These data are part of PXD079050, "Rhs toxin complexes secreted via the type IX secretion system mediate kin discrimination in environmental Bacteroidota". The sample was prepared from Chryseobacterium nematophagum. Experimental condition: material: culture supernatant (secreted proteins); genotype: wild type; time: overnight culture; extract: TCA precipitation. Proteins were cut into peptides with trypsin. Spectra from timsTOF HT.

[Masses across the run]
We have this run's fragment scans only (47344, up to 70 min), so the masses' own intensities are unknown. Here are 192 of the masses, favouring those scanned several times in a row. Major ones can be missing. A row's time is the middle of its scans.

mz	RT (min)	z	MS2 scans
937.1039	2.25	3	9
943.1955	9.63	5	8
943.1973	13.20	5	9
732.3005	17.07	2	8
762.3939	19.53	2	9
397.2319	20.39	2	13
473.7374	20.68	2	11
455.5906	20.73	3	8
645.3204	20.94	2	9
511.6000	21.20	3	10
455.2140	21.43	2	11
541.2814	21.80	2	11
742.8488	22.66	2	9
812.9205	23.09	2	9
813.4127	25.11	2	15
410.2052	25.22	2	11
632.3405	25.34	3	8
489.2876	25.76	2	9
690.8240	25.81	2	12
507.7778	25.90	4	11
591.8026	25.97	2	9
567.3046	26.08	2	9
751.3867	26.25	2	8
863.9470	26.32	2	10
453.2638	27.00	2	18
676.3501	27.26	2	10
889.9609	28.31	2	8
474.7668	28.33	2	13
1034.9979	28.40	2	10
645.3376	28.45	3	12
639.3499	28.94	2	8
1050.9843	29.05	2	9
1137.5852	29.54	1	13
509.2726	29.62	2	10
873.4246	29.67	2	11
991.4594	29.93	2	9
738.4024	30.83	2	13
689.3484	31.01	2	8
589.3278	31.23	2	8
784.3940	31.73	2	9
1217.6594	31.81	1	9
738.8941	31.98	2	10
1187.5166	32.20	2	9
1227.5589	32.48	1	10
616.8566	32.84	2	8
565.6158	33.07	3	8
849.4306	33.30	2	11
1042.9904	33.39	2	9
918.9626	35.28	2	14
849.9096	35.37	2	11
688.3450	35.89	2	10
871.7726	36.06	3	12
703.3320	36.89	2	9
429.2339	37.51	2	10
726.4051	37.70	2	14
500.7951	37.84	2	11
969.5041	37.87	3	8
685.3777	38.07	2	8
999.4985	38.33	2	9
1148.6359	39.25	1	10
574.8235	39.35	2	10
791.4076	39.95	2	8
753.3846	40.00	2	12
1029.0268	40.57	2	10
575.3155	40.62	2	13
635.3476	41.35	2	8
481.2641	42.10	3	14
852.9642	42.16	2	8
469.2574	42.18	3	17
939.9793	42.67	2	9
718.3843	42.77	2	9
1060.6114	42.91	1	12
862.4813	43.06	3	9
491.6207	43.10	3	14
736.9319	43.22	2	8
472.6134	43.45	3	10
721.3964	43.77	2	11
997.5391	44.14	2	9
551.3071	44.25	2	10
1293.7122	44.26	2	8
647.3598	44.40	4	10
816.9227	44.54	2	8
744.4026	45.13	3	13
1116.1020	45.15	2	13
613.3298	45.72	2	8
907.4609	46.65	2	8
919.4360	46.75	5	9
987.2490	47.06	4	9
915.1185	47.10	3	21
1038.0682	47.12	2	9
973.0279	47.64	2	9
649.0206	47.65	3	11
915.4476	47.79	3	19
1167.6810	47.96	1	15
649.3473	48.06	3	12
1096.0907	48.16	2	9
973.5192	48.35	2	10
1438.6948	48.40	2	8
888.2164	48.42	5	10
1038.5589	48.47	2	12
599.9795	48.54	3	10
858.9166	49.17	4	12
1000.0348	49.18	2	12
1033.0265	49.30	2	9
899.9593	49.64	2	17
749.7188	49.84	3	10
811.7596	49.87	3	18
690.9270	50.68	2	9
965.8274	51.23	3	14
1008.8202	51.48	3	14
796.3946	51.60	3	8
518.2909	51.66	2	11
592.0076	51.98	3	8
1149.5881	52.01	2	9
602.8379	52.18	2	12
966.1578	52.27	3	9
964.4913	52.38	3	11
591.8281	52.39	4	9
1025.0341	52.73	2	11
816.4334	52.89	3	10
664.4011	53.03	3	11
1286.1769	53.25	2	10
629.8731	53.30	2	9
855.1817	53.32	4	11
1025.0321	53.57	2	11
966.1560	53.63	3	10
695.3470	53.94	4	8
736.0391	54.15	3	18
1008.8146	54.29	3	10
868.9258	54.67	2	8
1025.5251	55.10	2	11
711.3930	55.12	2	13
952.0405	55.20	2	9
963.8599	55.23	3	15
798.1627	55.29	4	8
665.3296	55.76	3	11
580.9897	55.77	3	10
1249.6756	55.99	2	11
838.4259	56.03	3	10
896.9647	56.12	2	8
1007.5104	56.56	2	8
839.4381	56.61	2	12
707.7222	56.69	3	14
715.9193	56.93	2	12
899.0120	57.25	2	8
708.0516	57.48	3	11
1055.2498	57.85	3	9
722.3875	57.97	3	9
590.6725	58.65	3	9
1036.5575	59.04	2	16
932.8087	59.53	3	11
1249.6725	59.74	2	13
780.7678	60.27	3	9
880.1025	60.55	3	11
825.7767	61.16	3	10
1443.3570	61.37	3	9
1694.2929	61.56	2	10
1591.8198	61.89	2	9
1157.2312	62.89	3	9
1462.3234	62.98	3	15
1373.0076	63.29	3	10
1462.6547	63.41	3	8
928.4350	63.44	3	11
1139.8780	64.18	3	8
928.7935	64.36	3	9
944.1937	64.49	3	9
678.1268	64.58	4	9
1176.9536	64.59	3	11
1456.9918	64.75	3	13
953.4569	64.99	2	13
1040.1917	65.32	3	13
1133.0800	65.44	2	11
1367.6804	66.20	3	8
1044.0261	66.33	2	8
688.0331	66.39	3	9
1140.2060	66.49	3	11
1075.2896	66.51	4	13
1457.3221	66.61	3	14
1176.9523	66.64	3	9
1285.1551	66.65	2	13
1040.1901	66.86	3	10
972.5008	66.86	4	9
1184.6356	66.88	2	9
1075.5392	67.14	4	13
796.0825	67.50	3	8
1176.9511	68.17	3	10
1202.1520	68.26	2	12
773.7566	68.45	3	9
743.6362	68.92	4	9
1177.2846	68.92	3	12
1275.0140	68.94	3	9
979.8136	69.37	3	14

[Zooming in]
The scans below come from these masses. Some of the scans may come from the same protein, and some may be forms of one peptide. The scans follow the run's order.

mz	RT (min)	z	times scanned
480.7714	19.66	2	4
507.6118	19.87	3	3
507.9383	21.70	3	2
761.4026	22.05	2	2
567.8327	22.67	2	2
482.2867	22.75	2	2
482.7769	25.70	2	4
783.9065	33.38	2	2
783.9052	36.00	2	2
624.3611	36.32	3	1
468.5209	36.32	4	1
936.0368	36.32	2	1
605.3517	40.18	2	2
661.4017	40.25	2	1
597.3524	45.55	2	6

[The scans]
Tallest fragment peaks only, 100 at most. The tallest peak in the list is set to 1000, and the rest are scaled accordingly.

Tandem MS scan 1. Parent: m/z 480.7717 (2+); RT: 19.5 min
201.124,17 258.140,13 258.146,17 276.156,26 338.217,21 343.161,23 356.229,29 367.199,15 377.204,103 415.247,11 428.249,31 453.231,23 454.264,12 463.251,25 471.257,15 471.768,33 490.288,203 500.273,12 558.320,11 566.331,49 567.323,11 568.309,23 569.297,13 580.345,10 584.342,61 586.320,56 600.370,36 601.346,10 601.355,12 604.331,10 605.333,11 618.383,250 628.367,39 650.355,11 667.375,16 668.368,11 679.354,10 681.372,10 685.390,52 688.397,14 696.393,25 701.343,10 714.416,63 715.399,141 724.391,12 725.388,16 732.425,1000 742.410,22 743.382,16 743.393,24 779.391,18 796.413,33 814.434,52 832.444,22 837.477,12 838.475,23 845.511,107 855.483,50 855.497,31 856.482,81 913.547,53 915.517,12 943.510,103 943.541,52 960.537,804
Best match: DINKLTEK
How sure: high
Competing matches: none
Matched peaks:
* 732.425 = y6+
* 960.537 = parent+
* 618.383 = y5+
* 490.288 = y4+
* 715.399 = y6-NH3+
* 845.511 = y7+
* 377.204 = y3+
* 714.416 = y6-H2O+
* 584.342 = b5+
* 814.434 = b7+
* 685.390 = b6+
* 566.331 = b5-H2O+
* 600.370 = y5-H2O+
* 471.768 = parent-H2O++
* 356.229 = int(INK)
* 276.156 = y2+
* 343.161 = b3+
* 258.146 = y2-H2O+
* 201.124 = a2+
* 667.375 = b6-H2O+
* 471.257 = b4+
* 601.355 = y5-NH3+
* 668.368 = b6-NH3+

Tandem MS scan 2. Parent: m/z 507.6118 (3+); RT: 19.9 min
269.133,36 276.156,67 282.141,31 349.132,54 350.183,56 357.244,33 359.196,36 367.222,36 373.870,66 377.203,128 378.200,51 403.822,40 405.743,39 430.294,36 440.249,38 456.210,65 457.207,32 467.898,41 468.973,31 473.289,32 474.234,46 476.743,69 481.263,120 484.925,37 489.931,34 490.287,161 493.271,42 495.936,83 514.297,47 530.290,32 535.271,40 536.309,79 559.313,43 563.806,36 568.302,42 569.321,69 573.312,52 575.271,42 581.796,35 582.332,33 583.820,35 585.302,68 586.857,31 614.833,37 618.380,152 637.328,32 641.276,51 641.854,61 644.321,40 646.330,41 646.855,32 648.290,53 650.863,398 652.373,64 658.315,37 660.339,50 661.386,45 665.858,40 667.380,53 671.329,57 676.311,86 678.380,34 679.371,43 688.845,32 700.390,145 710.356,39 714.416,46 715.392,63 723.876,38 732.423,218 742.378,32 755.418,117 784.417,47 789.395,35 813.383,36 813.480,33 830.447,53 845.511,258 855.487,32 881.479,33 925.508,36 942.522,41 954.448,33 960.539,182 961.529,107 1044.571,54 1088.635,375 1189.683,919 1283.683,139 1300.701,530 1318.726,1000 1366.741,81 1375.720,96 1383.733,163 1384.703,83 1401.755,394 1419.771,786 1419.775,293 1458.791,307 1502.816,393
Relative to scan 1, the neutral mass is about 560.28 Da heavier. Recurring here: scan 1's y2+, y3+, y4+, y5+, y6+ and y7+.
Best match: TTETKDINKLTEK
How sure: high
Competing matches: none
Matched peaks:
* 1318.726 = y11+
* 1189.683 = y10+
* 1419.771 = y12+
* 1300.701 = y11-H2O+
* 650.863 = y11-H2O++
* 1401.755 = y12-H2O+
* 1088.635 = y9+
* 845.511 = y7+
* 732.423 = y6+
* 960.539 = y8+
* 490.287 = y4+
* 618.380 = y5+
* 377.203 = y3+
* 676.311 = b6+
* 536.309 = y9-NH3++
* 276.156 = y2+
* 715.392 = y6-NH3+
* 714.416 = y6-H2O+
* 942.522 = y8-H2O+
* 440.249 = y11+++
* 614.833 = b11-NH3++
* 359.196 = y3-H2O+
* 563.806 = b10-H2O++
* 789.395 = b7+

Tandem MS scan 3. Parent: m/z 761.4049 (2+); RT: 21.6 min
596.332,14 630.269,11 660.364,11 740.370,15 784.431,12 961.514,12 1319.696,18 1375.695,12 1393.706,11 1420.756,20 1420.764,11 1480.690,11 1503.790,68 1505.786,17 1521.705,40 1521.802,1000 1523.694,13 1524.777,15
Compared with scan 2, the neutral mass is about 0.98 Da heavier. Moved by the same mass: scan 2's y8+ to 961.514, y11+ to 1319.696, y12+ to 1420.756.
Best match: TTETKDIN(+0.98)KLTEK
How sure: medium
Competing matches: none
Matched peaks:
* 1521.802 = parent+
* 1420.756 = y12+
* 1319.696 = y11+
* 961.514 = y8+
* 1375.695 = b12+
* 660.364 = y11++

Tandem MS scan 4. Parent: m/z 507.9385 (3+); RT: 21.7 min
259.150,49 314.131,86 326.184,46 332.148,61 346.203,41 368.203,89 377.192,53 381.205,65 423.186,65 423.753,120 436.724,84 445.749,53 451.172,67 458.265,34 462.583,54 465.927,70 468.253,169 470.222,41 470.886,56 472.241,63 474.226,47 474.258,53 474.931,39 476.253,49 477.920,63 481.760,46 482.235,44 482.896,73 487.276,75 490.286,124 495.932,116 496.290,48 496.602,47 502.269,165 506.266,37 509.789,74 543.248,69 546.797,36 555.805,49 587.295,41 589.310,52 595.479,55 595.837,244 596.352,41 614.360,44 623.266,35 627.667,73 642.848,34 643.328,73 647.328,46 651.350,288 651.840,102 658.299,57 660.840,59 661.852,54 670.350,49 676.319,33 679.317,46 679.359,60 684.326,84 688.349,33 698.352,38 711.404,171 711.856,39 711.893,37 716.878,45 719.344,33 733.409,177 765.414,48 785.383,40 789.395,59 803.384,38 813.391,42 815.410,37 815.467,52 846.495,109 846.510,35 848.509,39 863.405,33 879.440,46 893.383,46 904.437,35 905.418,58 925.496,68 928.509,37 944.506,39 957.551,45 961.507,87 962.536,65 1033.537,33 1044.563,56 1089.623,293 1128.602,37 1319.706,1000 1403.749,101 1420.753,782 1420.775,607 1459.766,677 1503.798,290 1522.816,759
Compared with scan 2, the neutral mass is about 0.98 Da heavier. Shared peaks include scan 2's b6+, b7+ and y4+. Moved by the same mass: scan 2's y6+ to 733.409, y7+ to 846.495, y8+ to 961.507, y9+ to 1089.623, y11+ to 1319.706.
Best match: TTETKDIN(+0.98)KLTEK
How sure: high
Competing matches: none
Matched peaks:
* 1319.706 = y11+
* 1420.753 = y12+
* 1089.623 = y9+
* 651.350 = y11-H2O++
* 595.837 = y10++
* 733.409 = y6+
* 502.269 = parent-NH3+++
* 490.286 = y4+
* 423.753 = y7++
* 846.495 = y7+
* 651.840 = y11-NH3++
* 1403.749 = y12-NH3+
* 961.507 = y8+
* 314.131 = b3-H2O+
* 472.241 = int(KDIN(+0.98))
* 332.148 = b3+
* 679.359 = b12-H2O++
* 789.395 = b7+
* 658.299 = b6-H2O+
* 474.258 = y12+++
* 944.506 = y8-NH3+
* 904.437 = b8+
* 676.319 = b6+
* 688.349 = b12++

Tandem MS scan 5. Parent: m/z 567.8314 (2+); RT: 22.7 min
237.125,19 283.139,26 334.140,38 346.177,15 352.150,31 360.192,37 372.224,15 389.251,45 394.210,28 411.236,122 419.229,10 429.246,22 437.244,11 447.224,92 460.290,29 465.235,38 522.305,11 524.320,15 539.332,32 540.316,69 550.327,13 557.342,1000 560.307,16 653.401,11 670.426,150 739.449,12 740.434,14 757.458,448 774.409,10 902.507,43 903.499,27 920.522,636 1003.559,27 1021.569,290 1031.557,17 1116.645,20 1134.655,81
Best match: ITYSIPANKK
How sure: high
Competing matches: none
Matched peaks:
* 557.342 = y5+
* 920.522 = y8+
* 757.458 = y7+
* 1021.569 = y9+
* 670.426 = y6+
* 411.236 = int(PANK)
* 447.224 = b4-H2O+
* 1134.655 = parent+
* 540.316 = y5-NH3+
* 389.251 = y3+
* 902.507 = y8-H2O+
* 465.235 = b4+
* 334.140 = int(TYS-H2O)
* 360.192 = b3-H2O+
* 352.150 = int(TYS)
* 460.290 = y4+
* 903.499 = y8-NH3+
* 1003.559 = y9-H2O+
* 283.139 = int(PAN)
* 560.307 = b5-H2O+
* 372.224 = y3-NH3+
* 740.434 = y7-NH3+
* 739.449 = y7-H2O+
* 653.401 = y6-NH3+

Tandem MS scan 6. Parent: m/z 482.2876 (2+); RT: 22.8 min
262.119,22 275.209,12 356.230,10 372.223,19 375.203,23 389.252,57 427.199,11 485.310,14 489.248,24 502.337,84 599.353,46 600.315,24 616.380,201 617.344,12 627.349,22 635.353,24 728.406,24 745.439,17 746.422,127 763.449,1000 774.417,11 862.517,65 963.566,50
Best match: TVFNLNKK
How sure: high
Competing matches: none
Matched peaks:
* 763.449 = y6+
* 616.380 = y5+
* 746.422 = y6-NH3+
* 502.337 = y4+
* 862.517 = y7+
* 389.252 = y3+
* 963.566 = parent+
* 599.353 = y5-NH3+
* 489.248 = int(FNLN)
* 375.203 = int(FNL)
* 262.119 = int(FN)
* 372.223 = y3-NH3+
* 485.310 = y4-NH3+
* 275.209 = y2+
* 356.230 = int(LNK)

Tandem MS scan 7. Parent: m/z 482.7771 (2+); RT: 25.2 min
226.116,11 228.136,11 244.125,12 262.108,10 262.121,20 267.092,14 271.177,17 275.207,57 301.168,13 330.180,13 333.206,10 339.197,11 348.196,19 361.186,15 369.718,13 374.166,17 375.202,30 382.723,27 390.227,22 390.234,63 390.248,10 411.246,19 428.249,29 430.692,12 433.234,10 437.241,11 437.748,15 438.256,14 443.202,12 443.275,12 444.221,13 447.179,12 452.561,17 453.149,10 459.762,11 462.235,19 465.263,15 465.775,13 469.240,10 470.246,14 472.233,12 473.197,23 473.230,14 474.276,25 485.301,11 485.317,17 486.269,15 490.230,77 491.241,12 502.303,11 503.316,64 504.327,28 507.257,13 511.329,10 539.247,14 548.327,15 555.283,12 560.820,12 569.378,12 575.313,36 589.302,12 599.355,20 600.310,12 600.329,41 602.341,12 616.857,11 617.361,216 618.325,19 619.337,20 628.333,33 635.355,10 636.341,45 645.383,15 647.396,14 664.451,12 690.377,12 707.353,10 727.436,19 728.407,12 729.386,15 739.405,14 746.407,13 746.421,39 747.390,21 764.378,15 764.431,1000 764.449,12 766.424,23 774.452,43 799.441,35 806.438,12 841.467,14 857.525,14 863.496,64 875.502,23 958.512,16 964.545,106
Compared with scan 6, this peptide measures about 0.98 Da heavier. Recurring here: scan 6's y2+. Shifted by that mass: scan 6's y3+ to 390.234, y4+ to 503.316, y5+ to 617.361, y6+ to 764.431, y7+ to 863.496.
Best match: TVFNLN(+0.98)KK
How sure: high
Competing matches: none
Matched peaks:
* 764.431 = y6+
* 617.361 = y5+
* 964.545 = parent+
* 490.230 = int(FNLN(+0.98))
* 503.316 = y4+
* 863.496 = y7+
* 390.234 = y3+
* 275.207 = y2+
* 600.329 = y5-NH3+
* 575.313 = b5+
* 375.202 = int(FNL)
* 382.723 = y6++
* 348.196 = b3+
* 462.235 = b4+
* 361.186 = int(VFN)
* 330.180 = b3-H2O+
* 444.221 = b4-H2O+
* 228.136 = int(NL)

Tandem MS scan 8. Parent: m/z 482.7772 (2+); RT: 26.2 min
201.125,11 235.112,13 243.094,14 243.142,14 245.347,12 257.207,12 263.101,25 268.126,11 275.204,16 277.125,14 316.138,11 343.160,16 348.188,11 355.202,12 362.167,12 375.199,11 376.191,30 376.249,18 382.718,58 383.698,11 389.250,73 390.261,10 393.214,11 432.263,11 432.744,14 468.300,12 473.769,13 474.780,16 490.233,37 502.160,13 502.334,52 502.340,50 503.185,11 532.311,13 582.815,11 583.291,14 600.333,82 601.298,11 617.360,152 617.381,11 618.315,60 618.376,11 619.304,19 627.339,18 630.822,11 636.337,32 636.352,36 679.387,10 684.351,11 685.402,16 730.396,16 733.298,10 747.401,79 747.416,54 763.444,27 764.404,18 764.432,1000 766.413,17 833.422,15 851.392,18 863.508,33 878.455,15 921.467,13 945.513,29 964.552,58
Same precursor as scan 7. A modification may sit on another residue here, which would move the fragments between the two sites. Shared peaks include that scan's b3+, y2+, y5+, y6+, y6++ and y7+.
Best match: TVFN(+0.98)LNKK
How sure: high
Competing matches: none
Matched peaks:
* 764.432 = y6+
* 617.360 = y5+
* 600.333 = y5-NH3+
* 747.401 = y6-NH3+
* 389.250 = y3+
* 382.718 = y6++
* 502.334 = y4+
* 863.508 = y7+
* 263.101 = int(FN(+0.98))
* 343.160 = int(N(+0.98)LN)
* 275.204 = y2+
* 473.769 = parent-H2O++
* 348.188 = b3+
* 201.125 = b2+

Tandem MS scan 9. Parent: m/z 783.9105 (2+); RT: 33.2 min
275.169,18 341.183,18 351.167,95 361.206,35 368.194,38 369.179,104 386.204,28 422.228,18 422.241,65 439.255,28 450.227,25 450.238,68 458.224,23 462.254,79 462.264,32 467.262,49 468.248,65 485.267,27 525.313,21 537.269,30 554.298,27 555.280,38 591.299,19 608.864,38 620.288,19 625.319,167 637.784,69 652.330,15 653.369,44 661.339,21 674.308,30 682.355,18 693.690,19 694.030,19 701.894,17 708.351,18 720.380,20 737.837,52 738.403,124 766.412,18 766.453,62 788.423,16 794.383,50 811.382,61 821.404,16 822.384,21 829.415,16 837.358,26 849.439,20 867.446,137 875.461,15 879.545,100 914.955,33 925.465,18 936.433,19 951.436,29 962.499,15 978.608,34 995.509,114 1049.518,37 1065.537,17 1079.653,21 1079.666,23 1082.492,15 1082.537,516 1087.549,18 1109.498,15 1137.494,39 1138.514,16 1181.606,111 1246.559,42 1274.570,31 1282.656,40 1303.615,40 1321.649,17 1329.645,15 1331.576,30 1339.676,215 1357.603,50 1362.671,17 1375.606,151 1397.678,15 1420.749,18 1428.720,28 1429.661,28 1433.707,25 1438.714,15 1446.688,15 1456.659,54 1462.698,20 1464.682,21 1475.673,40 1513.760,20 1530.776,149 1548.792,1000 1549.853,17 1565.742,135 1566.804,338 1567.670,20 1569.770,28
Best match: QVGTVSQELYTDVK
How sure: high
Competing matches: none
Matched peaks:
* 1082.537 = y9+
* 1566.804 = parent+
* 1339.676 = y12+
* 625.319 = y5+
* 867.446 = y7+
* 738.403 = y6+
* 995.509 = y8+
* 1181.606 = y10+
* 369.179 = b4-NH3+
* 462.254 = y4+
* 468.248 = b5-NH3+
* 811.382 = b8-H2O+
* 467.262 = b5-H2O+
* 1282.656 = y11+
* 1303.615 = b12-H2O+
* 555.280 = b6-NH3+
* 368.194 = b4-H2O+
* 361.206 = y3+
* 386.204 = b4+
* 554.298 = b6-H2O+
* 485.267 = b5+
* 458.224 = int(SQEL)
* 661.339 = y12-H2O++
* 849.439 = y7-H2O+
* 720.380 = y6-H2O+
* 591.299 = y10++
* 1087.549 = b10-H2O+
* 1420.749 = y13-H2O+
* 682.355 = b7-H2O+
* 925.465 = b9-NH3+
* 1321.649 = b12+
* 829.415 = b8+
* 1438.714 = y13+

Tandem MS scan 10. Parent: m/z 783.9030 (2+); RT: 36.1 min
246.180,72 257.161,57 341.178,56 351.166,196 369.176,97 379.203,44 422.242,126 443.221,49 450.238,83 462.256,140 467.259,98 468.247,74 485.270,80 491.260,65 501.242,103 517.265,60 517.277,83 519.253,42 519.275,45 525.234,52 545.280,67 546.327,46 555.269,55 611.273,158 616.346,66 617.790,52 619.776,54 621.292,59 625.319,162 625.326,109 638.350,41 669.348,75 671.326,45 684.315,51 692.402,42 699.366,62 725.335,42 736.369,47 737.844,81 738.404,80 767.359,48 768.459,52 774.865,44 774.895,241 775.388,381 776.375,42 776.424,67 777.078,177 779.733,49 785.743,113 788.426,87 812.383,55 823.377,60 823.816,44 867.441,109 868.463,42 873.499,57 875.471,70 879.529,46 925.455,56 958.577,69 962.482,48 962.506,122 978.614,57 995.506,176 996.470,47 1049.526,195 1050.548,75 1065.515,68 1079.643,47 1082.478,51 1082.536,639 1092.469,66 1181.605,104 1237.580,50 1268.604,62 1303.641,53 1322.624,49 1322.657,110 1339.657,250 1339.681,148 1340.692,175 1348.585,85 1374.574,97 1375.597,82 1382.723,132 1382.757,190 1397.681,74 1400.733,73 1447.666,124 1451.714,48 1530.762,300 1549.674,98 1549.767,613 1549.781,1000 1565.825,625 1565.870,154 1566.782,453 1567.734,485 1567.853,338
The same precursor as scan 9, but 3 min later. Shared peaks include that scan's y4+, y5+, y6+, y7+, y8+, y9+, y10+ and y12+.
Best match: QVGTVSQELYTDVK
How sure: high
Competing matches: none
Matched peaks:
* 1082.536 = y9+
* 775.388 = parent-NH3++
* 774.895 = parent-H2O++
* 995.506 = y8+
* 1340.692 = y12+ M+1
* 625.319 = y5+
* 1339.681 = y12+
* 462.256 = y4+
* 1322.657 = y12-NH3+
* 867.441 = y7+
* 1181.605 = y10+
* 467.259 = b5-H2O+
* 369.176 = b4-NH3+
* 738.404 = y6+
* 485.270 = b5+
* 468.247 = b5-NH3+
* 246.180 = y2+
* 1065.515 = y9-NH3+
* 257.161 = a3+
* 925.455 = b9-NH3+
* 812.383 = b8-NH3+

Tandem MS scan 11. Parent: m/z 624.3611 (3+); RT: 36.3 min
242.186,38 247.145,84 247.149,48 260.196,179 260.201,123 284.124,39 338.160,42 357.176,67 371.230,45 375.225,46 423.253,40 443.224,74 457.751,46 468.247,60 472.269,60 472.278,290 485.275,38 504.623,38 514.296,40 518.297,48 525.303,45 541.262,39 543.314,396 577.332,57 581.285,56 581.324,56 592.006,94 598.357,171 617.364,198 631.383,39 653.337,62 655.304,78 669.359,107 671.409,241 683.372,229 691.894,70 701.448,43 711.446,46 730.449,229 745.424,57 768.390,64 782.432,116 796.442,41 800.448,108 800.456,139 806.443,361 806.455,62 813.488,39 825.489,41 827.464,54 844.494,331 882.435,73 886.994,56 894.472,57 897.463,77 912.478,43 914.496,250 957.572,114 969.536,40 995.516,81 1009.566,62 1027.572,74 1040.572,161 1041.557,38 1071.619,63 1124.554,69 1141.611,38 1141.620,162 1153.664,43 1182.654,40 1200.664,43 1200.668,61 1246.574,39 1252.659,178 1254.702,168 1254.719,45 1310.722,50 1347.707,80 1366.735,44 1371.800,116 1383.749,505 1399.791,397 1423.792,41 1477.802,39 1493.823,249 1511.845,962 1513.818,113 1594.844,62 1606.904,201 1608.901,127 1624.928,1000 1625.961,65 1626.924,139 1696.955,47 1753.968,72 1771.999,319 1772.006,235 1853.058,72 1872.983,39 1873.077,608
Best match: VFIKELNLNEKAPDIK
How sure: high
Competing matches: none
Matched peaks:
* 1624.928 = y14+
* 1511.845 = y13+
* 1383.749 = y12+
* 1399.791 = b12+
* 543.314 = y5+
* 806.443 = b14++
* 844.494 = b7+
* 1771.999 = y15+
* 472.278 = y4+
* 914.496 = y8+
* 1493.823 = y13-H2O+
* 671.409 = y6+
* 683.372 = y12-H2O++
* 730.449 = b6+
* 1606.904 = y14-H2O+
* 617.364 = b5+
* 260.196 = y2+
* 1254.702 = y11+
* 1141.620 = y10+
* 1371.800 = a12+
* 957.572 = b8+
* 800.448 = y7+
* 247.145 = b2+
* 897.463 = y8-NH3+
* 443.224 = int(NEKA)
* 1027.572 = y9+
* 691.894 = b12-NH3++
* 357.176 = int(ELN)
* 1071.619 = b9+
* 1594.844 = b14-NH3+
* 1009.566 = y9-H2O+
* 827.464 = b7-NH3+
* 518.297 = int(FIKE)
* 375.225 = y3+
* 457.751 = y8++
* 371.230 = int(IKE)
* 525.303 = y5-H2O+
* 1366.735 = y12-NH3+
* 1200.664 = b10+
* 1182.654 = b10-H2O+
* 514.296 = y9++
* 284.124 = int(APD)
* 242.186 = y2-H2O+
* 485.275 = int(KELN)
* 504.623 = y13+++

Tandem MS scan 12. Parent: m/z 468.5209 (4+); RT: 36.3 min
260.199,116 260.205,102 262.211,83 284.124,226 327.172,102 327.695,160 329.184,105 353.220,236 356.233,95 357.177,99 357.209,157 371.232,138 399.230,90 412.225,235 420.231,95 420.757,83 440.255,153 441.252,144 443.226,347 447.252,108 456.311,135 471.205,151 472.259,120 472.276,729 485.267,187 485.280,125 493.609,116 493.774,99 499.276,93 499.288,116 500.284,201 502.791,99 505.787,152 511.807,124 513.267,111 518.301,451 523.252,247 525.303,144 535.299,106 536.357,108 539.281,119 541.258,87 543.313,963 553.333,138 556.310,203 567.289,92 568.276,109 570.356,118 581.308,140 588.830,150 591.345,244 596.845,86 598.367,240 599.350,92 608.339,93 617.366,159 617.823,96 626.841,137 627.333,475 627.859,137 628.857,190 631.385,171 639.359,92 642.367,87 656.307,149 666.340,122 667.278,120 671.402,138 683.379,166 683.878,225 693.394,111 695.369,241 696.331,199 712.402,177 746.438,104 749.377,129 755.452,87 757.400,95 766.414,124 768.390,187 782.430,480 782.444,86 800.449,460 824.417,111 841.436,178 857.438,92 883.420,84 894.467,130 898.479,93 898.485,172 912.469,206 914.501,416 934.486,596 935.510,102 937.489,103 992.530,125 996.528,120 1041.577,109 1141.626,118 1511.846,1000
The same neutral mass as scan 11, in a different charge state and at about the same time. The peaks in common include scan 11's y2+, y4+, y5+, y6+, y7+, y8+, y10+ and y13+.
Best match: VFIKELNLNEKAPDIK
How sure: high
Competing matches: none
Matched peaks:
* 1511.846 = y13+
* 543.313 = y5+
* 472.276 = y4+
* 800.449 = y7+
* 518.301 = int(FIKE)
* 914.501 = y8+
* 443.226 = int(NEKA)
* 591.345 = y15+++
* 353.220 = int(IKE-H2O)
* 284.124 = int(APD)
* 683.878 = y12-H2O++ M+1
* 683.379 = y12-H2O++
* 327.695 = y6-NH3++
* 617.366 = b5+
* 357.209 = y3-H2O+
* 505.787 = y9-NH3++
* 525.303 = y5-H2O+
* 371.232 = int(IKE)
* 671.402 = y6+
* 627.859 = y11++
* 1141.626 = y10+
* 260.199 = y2+
* 329.184 = int(EKA)
* 357.177 = int(ELN)
* 599.350 = b5-H2O+
* 782.444 = y7-H2O+

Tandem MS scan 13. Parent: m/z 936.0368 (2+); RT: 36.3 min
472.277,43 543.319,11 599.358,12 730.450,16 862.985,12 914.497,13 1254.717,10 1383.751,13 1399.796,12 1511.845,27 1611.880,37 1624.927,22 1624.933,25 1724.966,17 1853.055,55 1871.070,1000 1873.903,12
The same neutral mass as scan 11, in a different charge state and at about the same time. The peaks in common include scan 11's b12+, y4+, y5+, y8+, y11+, y12+, y13+ and y14+.
Best match: VFIKELNLNEKAPDIK
How sure: high
Competing matches: none
Matched peaks:
* 1871.070 = parent+
* 472.277 = y4+
* 1611.880 = b14+
* 1511.845 = y13+
* 1624.927 = y14+
* 1724.966 = b15+
* 730.450 = b6+
* 914.497 = y8+
* 1383.751 = y12+
* 862.985 = b15++
* 1399.796 = b12+
* 599.358 = b5-H2O+
* 543.319 = y5+
* 1254.717 = y11+

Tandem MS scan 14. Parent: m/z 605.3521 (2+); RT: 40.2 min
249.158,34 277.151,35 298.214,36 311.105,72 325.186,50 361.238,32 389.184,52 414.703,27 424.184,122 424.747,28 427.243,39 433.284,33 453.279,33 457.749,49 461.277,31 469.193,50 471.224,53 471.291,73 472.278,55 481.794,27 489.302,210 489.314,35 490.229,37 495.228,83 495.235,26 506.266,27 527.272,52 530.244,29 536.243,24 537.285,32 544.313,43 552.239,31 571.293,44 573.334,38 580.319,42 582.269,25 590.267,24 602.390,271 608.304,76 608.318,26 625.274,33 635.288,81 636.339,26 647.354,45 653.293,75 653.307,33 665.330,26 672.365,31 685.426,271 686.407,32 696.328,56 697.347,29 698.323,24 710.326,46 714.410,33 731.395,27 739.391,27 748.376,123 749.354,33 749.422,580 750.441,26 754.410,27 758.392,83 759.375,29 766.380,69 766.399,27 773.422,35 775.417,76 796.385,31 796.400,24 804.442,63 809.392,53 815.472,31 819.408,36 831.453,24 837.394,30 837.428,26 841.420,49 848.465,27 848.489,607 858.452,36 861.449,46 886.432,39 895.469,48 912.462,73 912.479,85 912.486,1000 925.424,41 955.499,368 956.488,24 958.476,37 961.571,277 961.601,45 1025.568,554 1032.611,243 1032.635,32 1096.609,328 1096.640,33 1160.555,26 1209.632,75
Best match: IAIYM(+15.99)IQTIK
How sure: high
Competing matches: none
Matched peaks:
* 912.486 = y7+
* 848.489 = y7-CH4SO+
* 749.422 = y6+
* 1025.568 = y8+
* 1096.609 = y9+
* 961.571 = y8-CH4SO+
* 685.426 = y6-CH4SO+
* 602.390 = y5+
* 1032.611 = y9-CH4SO+
* 489.302 = y4+
* 495.228 = int(AIYM(+15.99))
* 471.291 = y4-H2O+
* 472.278 = y4-NH3+
* 389.184 = int(M(+15.99)IQ)
* 895.469 = y7-NH3+
* 544.313 = b5-CH4SO+
* 580.319 = a5+
* 490.229 = int(M(+15.99)IQT)
* 298.214 = b3+
* 433.284 = a4+
* 361.238 = y3+
* 461.277 = b4+
* 608.318 = b5+
* 831.453 = b7-H2O+

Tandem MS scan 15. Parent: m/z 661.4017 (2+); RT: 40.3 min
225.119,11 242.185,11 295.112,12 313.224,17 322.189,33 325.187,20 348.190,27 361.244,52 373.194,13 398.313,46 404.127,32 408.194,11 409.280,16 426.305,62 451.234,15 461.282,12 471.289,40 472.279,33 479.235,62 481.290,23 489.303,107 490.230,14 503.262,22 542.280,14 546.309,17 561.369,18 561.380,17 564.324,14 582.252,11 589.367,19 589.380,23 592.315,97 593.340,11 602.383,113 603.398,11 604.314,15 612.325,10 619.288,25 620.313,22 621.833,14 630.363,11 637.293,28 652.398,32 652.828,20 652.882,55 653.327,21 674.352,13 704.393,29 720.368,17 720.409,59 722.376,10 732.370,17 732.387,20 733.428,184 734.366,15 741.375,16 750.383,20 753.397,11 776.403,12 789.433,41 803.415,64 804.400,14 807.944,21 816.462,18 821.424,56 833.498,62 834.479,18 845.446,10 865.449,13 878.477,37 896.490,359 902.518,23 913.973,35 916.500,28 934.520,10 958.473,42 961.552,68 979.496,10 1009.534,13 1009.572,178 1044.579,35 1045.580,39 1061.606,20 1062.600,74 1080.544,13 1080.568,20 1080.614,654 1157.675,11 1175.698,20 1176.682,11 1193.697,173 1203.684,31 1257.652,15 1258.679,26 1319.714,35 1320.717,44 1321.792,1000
Against scan 14, the neutral mass is about 112.10 Da heavier. Recurring here: scan 14's y3+, y4+ and y5+. Shifted by that mass: scan 14's b5+ to 720.409 (b6+ here).
Best match: KIAIYMIQTIK
How sure: high
Competing matches: none
Matched peaks:
* 1321.792 = parent+
* 1080.614 = y9+
* 896.490 = y7+
* 733.428 = y6+
* 1009.572 = y8+
* 1193.697 = y10+
* 602.383 = y5+
* 489.303 = y4+
* 1062.600 = b9+
* 961.552 = b8+
* 426.305 = b4+
* 479.235 = int(AIYM)
* 833.498 = b7+
* 720.409 = b6+
* 652.882 = parent-NH3++
* 361.244 = y3+
* 398.313 = a4+
* 471.289 = y4-H2O+
* 1045.580 = b9-NH3+
* 878.477 = y7-H2O+
* 1044.579 = b9-H2O+
* 472.279 = y4-NH3+
* 652.398 = parent-H2O++
* 348.190 = int(AIY)
* 1175.698 = b10+
* 589.367 = b5+
* 816.462 = b7-NH3+
* 313.224 = b3+
* 409.280 = b4-NH3+
* 295.112 = int(YM)
* 242.185 = b2+
* 1157.675 = b10-H2O+
* 408.194 = int(IYM)
* 1176.682 = y10-NH3+

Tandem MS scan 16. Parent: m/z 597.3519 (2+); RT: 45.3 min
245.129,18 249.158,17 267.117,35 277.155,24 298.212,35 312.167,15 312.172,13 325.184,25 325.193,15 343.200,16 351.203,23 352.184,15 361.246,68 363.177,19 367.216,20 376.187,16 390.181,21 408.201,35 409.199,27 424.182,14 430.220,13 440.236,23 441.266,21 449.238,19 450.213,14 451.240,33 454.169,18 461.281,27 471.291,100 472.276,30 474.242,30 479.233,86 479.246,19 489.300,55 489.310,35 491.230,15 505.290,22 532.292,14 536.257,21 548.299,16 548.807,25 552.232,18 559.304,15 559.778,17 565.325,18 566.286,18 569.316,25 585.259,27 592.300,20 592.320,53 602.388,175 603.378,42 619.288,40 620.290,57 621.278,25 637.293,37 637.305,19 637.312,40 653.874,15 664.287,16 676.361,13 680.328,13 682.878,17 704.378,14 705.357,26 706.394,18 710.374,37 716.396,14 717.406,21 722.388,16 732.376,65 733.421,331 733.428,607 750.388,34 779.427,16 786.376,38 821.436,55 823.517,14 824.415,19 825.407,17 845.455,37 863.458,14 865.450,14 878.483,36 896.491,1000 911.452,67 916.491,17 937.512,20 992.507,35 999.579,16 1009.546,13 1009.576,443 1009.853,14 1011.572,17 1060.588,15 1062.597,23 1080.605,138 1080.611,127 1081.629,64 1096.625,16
Against scan 14, this peptide measures about 16.00 Da lighter. The peaks in common include that scan's b3+, b4+, y3+, y4+ and y5+. Moved by the same mass: that scan's b5+ to 592.320, y6+ to 733.428, y7+ to 896.491, y8+ to 1009.576, y9+ to 1080.611.
Best match: IAIYMIQTIK
How sure: high
Competing matches: none
Matched peaks:
* 896.491 = y7+
* 733.428 = y6+
* 1009.576 = y8+
* 602.388 = y5+
* 1080.611 = y9+
* 471.291 = y4-H2O+
* 479.233 = int(AIYM)
* 361.246 = y3+
* 489.300 = y4+
* 592.320 = b5+
* 878.483 = y7-H2O+
* 298.212 = b3+
* 474.242 = int(MIQT)
* 472.276 = y4-NH3+
* 461.281 = b4+
* 277.155 = int(IY)
* 440.236 = y7-NH3++
* 1062.597 = y9-H2O+
* 505.290 = y8++
* 536.257 = int(YMIQ)
* 367.216 = y6++
* 249.158 = int(IY-CO)
* 916.491 = b8-H2O+
* 343.200 = int(IQT)
* 532.292 = y9-NH3++
* 716.396 = y6-NH3+

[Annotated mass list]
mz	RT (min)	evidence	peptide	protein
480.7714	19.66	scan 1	DINKLTEK	Uncharacterized protein (A0A3M7L9A7)
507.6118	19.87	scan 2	TTETKDINKLTEK	Uncharacterized protein (A0A3M7L9A7)
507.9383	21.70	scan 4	TTETKDIN(+0.98)KLTEK	Uncharacterized protein (A0A3M7L9A7)
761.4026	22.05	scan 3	TTETKDIN(+0.98)KLTEK (uncertain)	Uncharacterized protein (A0A3M7L9A7), if the peptide is right
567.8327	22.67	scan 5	ITYSIPANKK	Uncharacterized protein (A0A3M7L9A7)
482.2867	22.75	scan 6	TVFNLNKK	Uncharacterized protein (A0A3M7L9A7)
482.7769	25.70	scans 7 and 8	TVFNLN(+0.98)KK	Uncharacterized protein (A0A3M7L9A7)
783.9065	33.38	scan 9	QVGTVSQELYTDVK	Uncharacterized protein (A0A3M7L9A7)
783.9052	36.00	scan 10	QVGTVSQELYTDVK	Uncharacterized protein (A0A3M7L9A7)
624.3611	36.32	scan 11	VFIKELNLNEKAPDIK	Uncharacterized protein (A0A3M7L9A7)
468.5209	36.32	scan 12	VFIKELNLNEKAPDIK	Uncharacterized protein (A0A3M7L9A7)
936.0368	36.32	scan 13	VFIKELNLNEKAPDIK	Uncharacterized protein (A0A3M7L9A7)
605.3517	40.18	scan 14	IAIYM(+15.99)IQTIK	Uncharacterized protein (A0A3M7L9A7)
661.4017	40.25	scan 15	KIAIYMIQTIK	Uncharacterized protein (A0A3M7L9A7)
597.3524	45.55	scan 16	IAIYMIQTIK	Uncharacterized protein (A0A3M7L9A7)

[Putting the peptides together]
- Scans 1, 2, 4, 5, 6, 7, 8, 9, 10, 11, 12, 13, 14, 15 and 16: 8 peptides of Uncharacterized protein (D1632_13200, A0A3M7L9A7). These scans cover residues 231-263 and 308-345 of its 345 residues. Scan 3 may belong here too.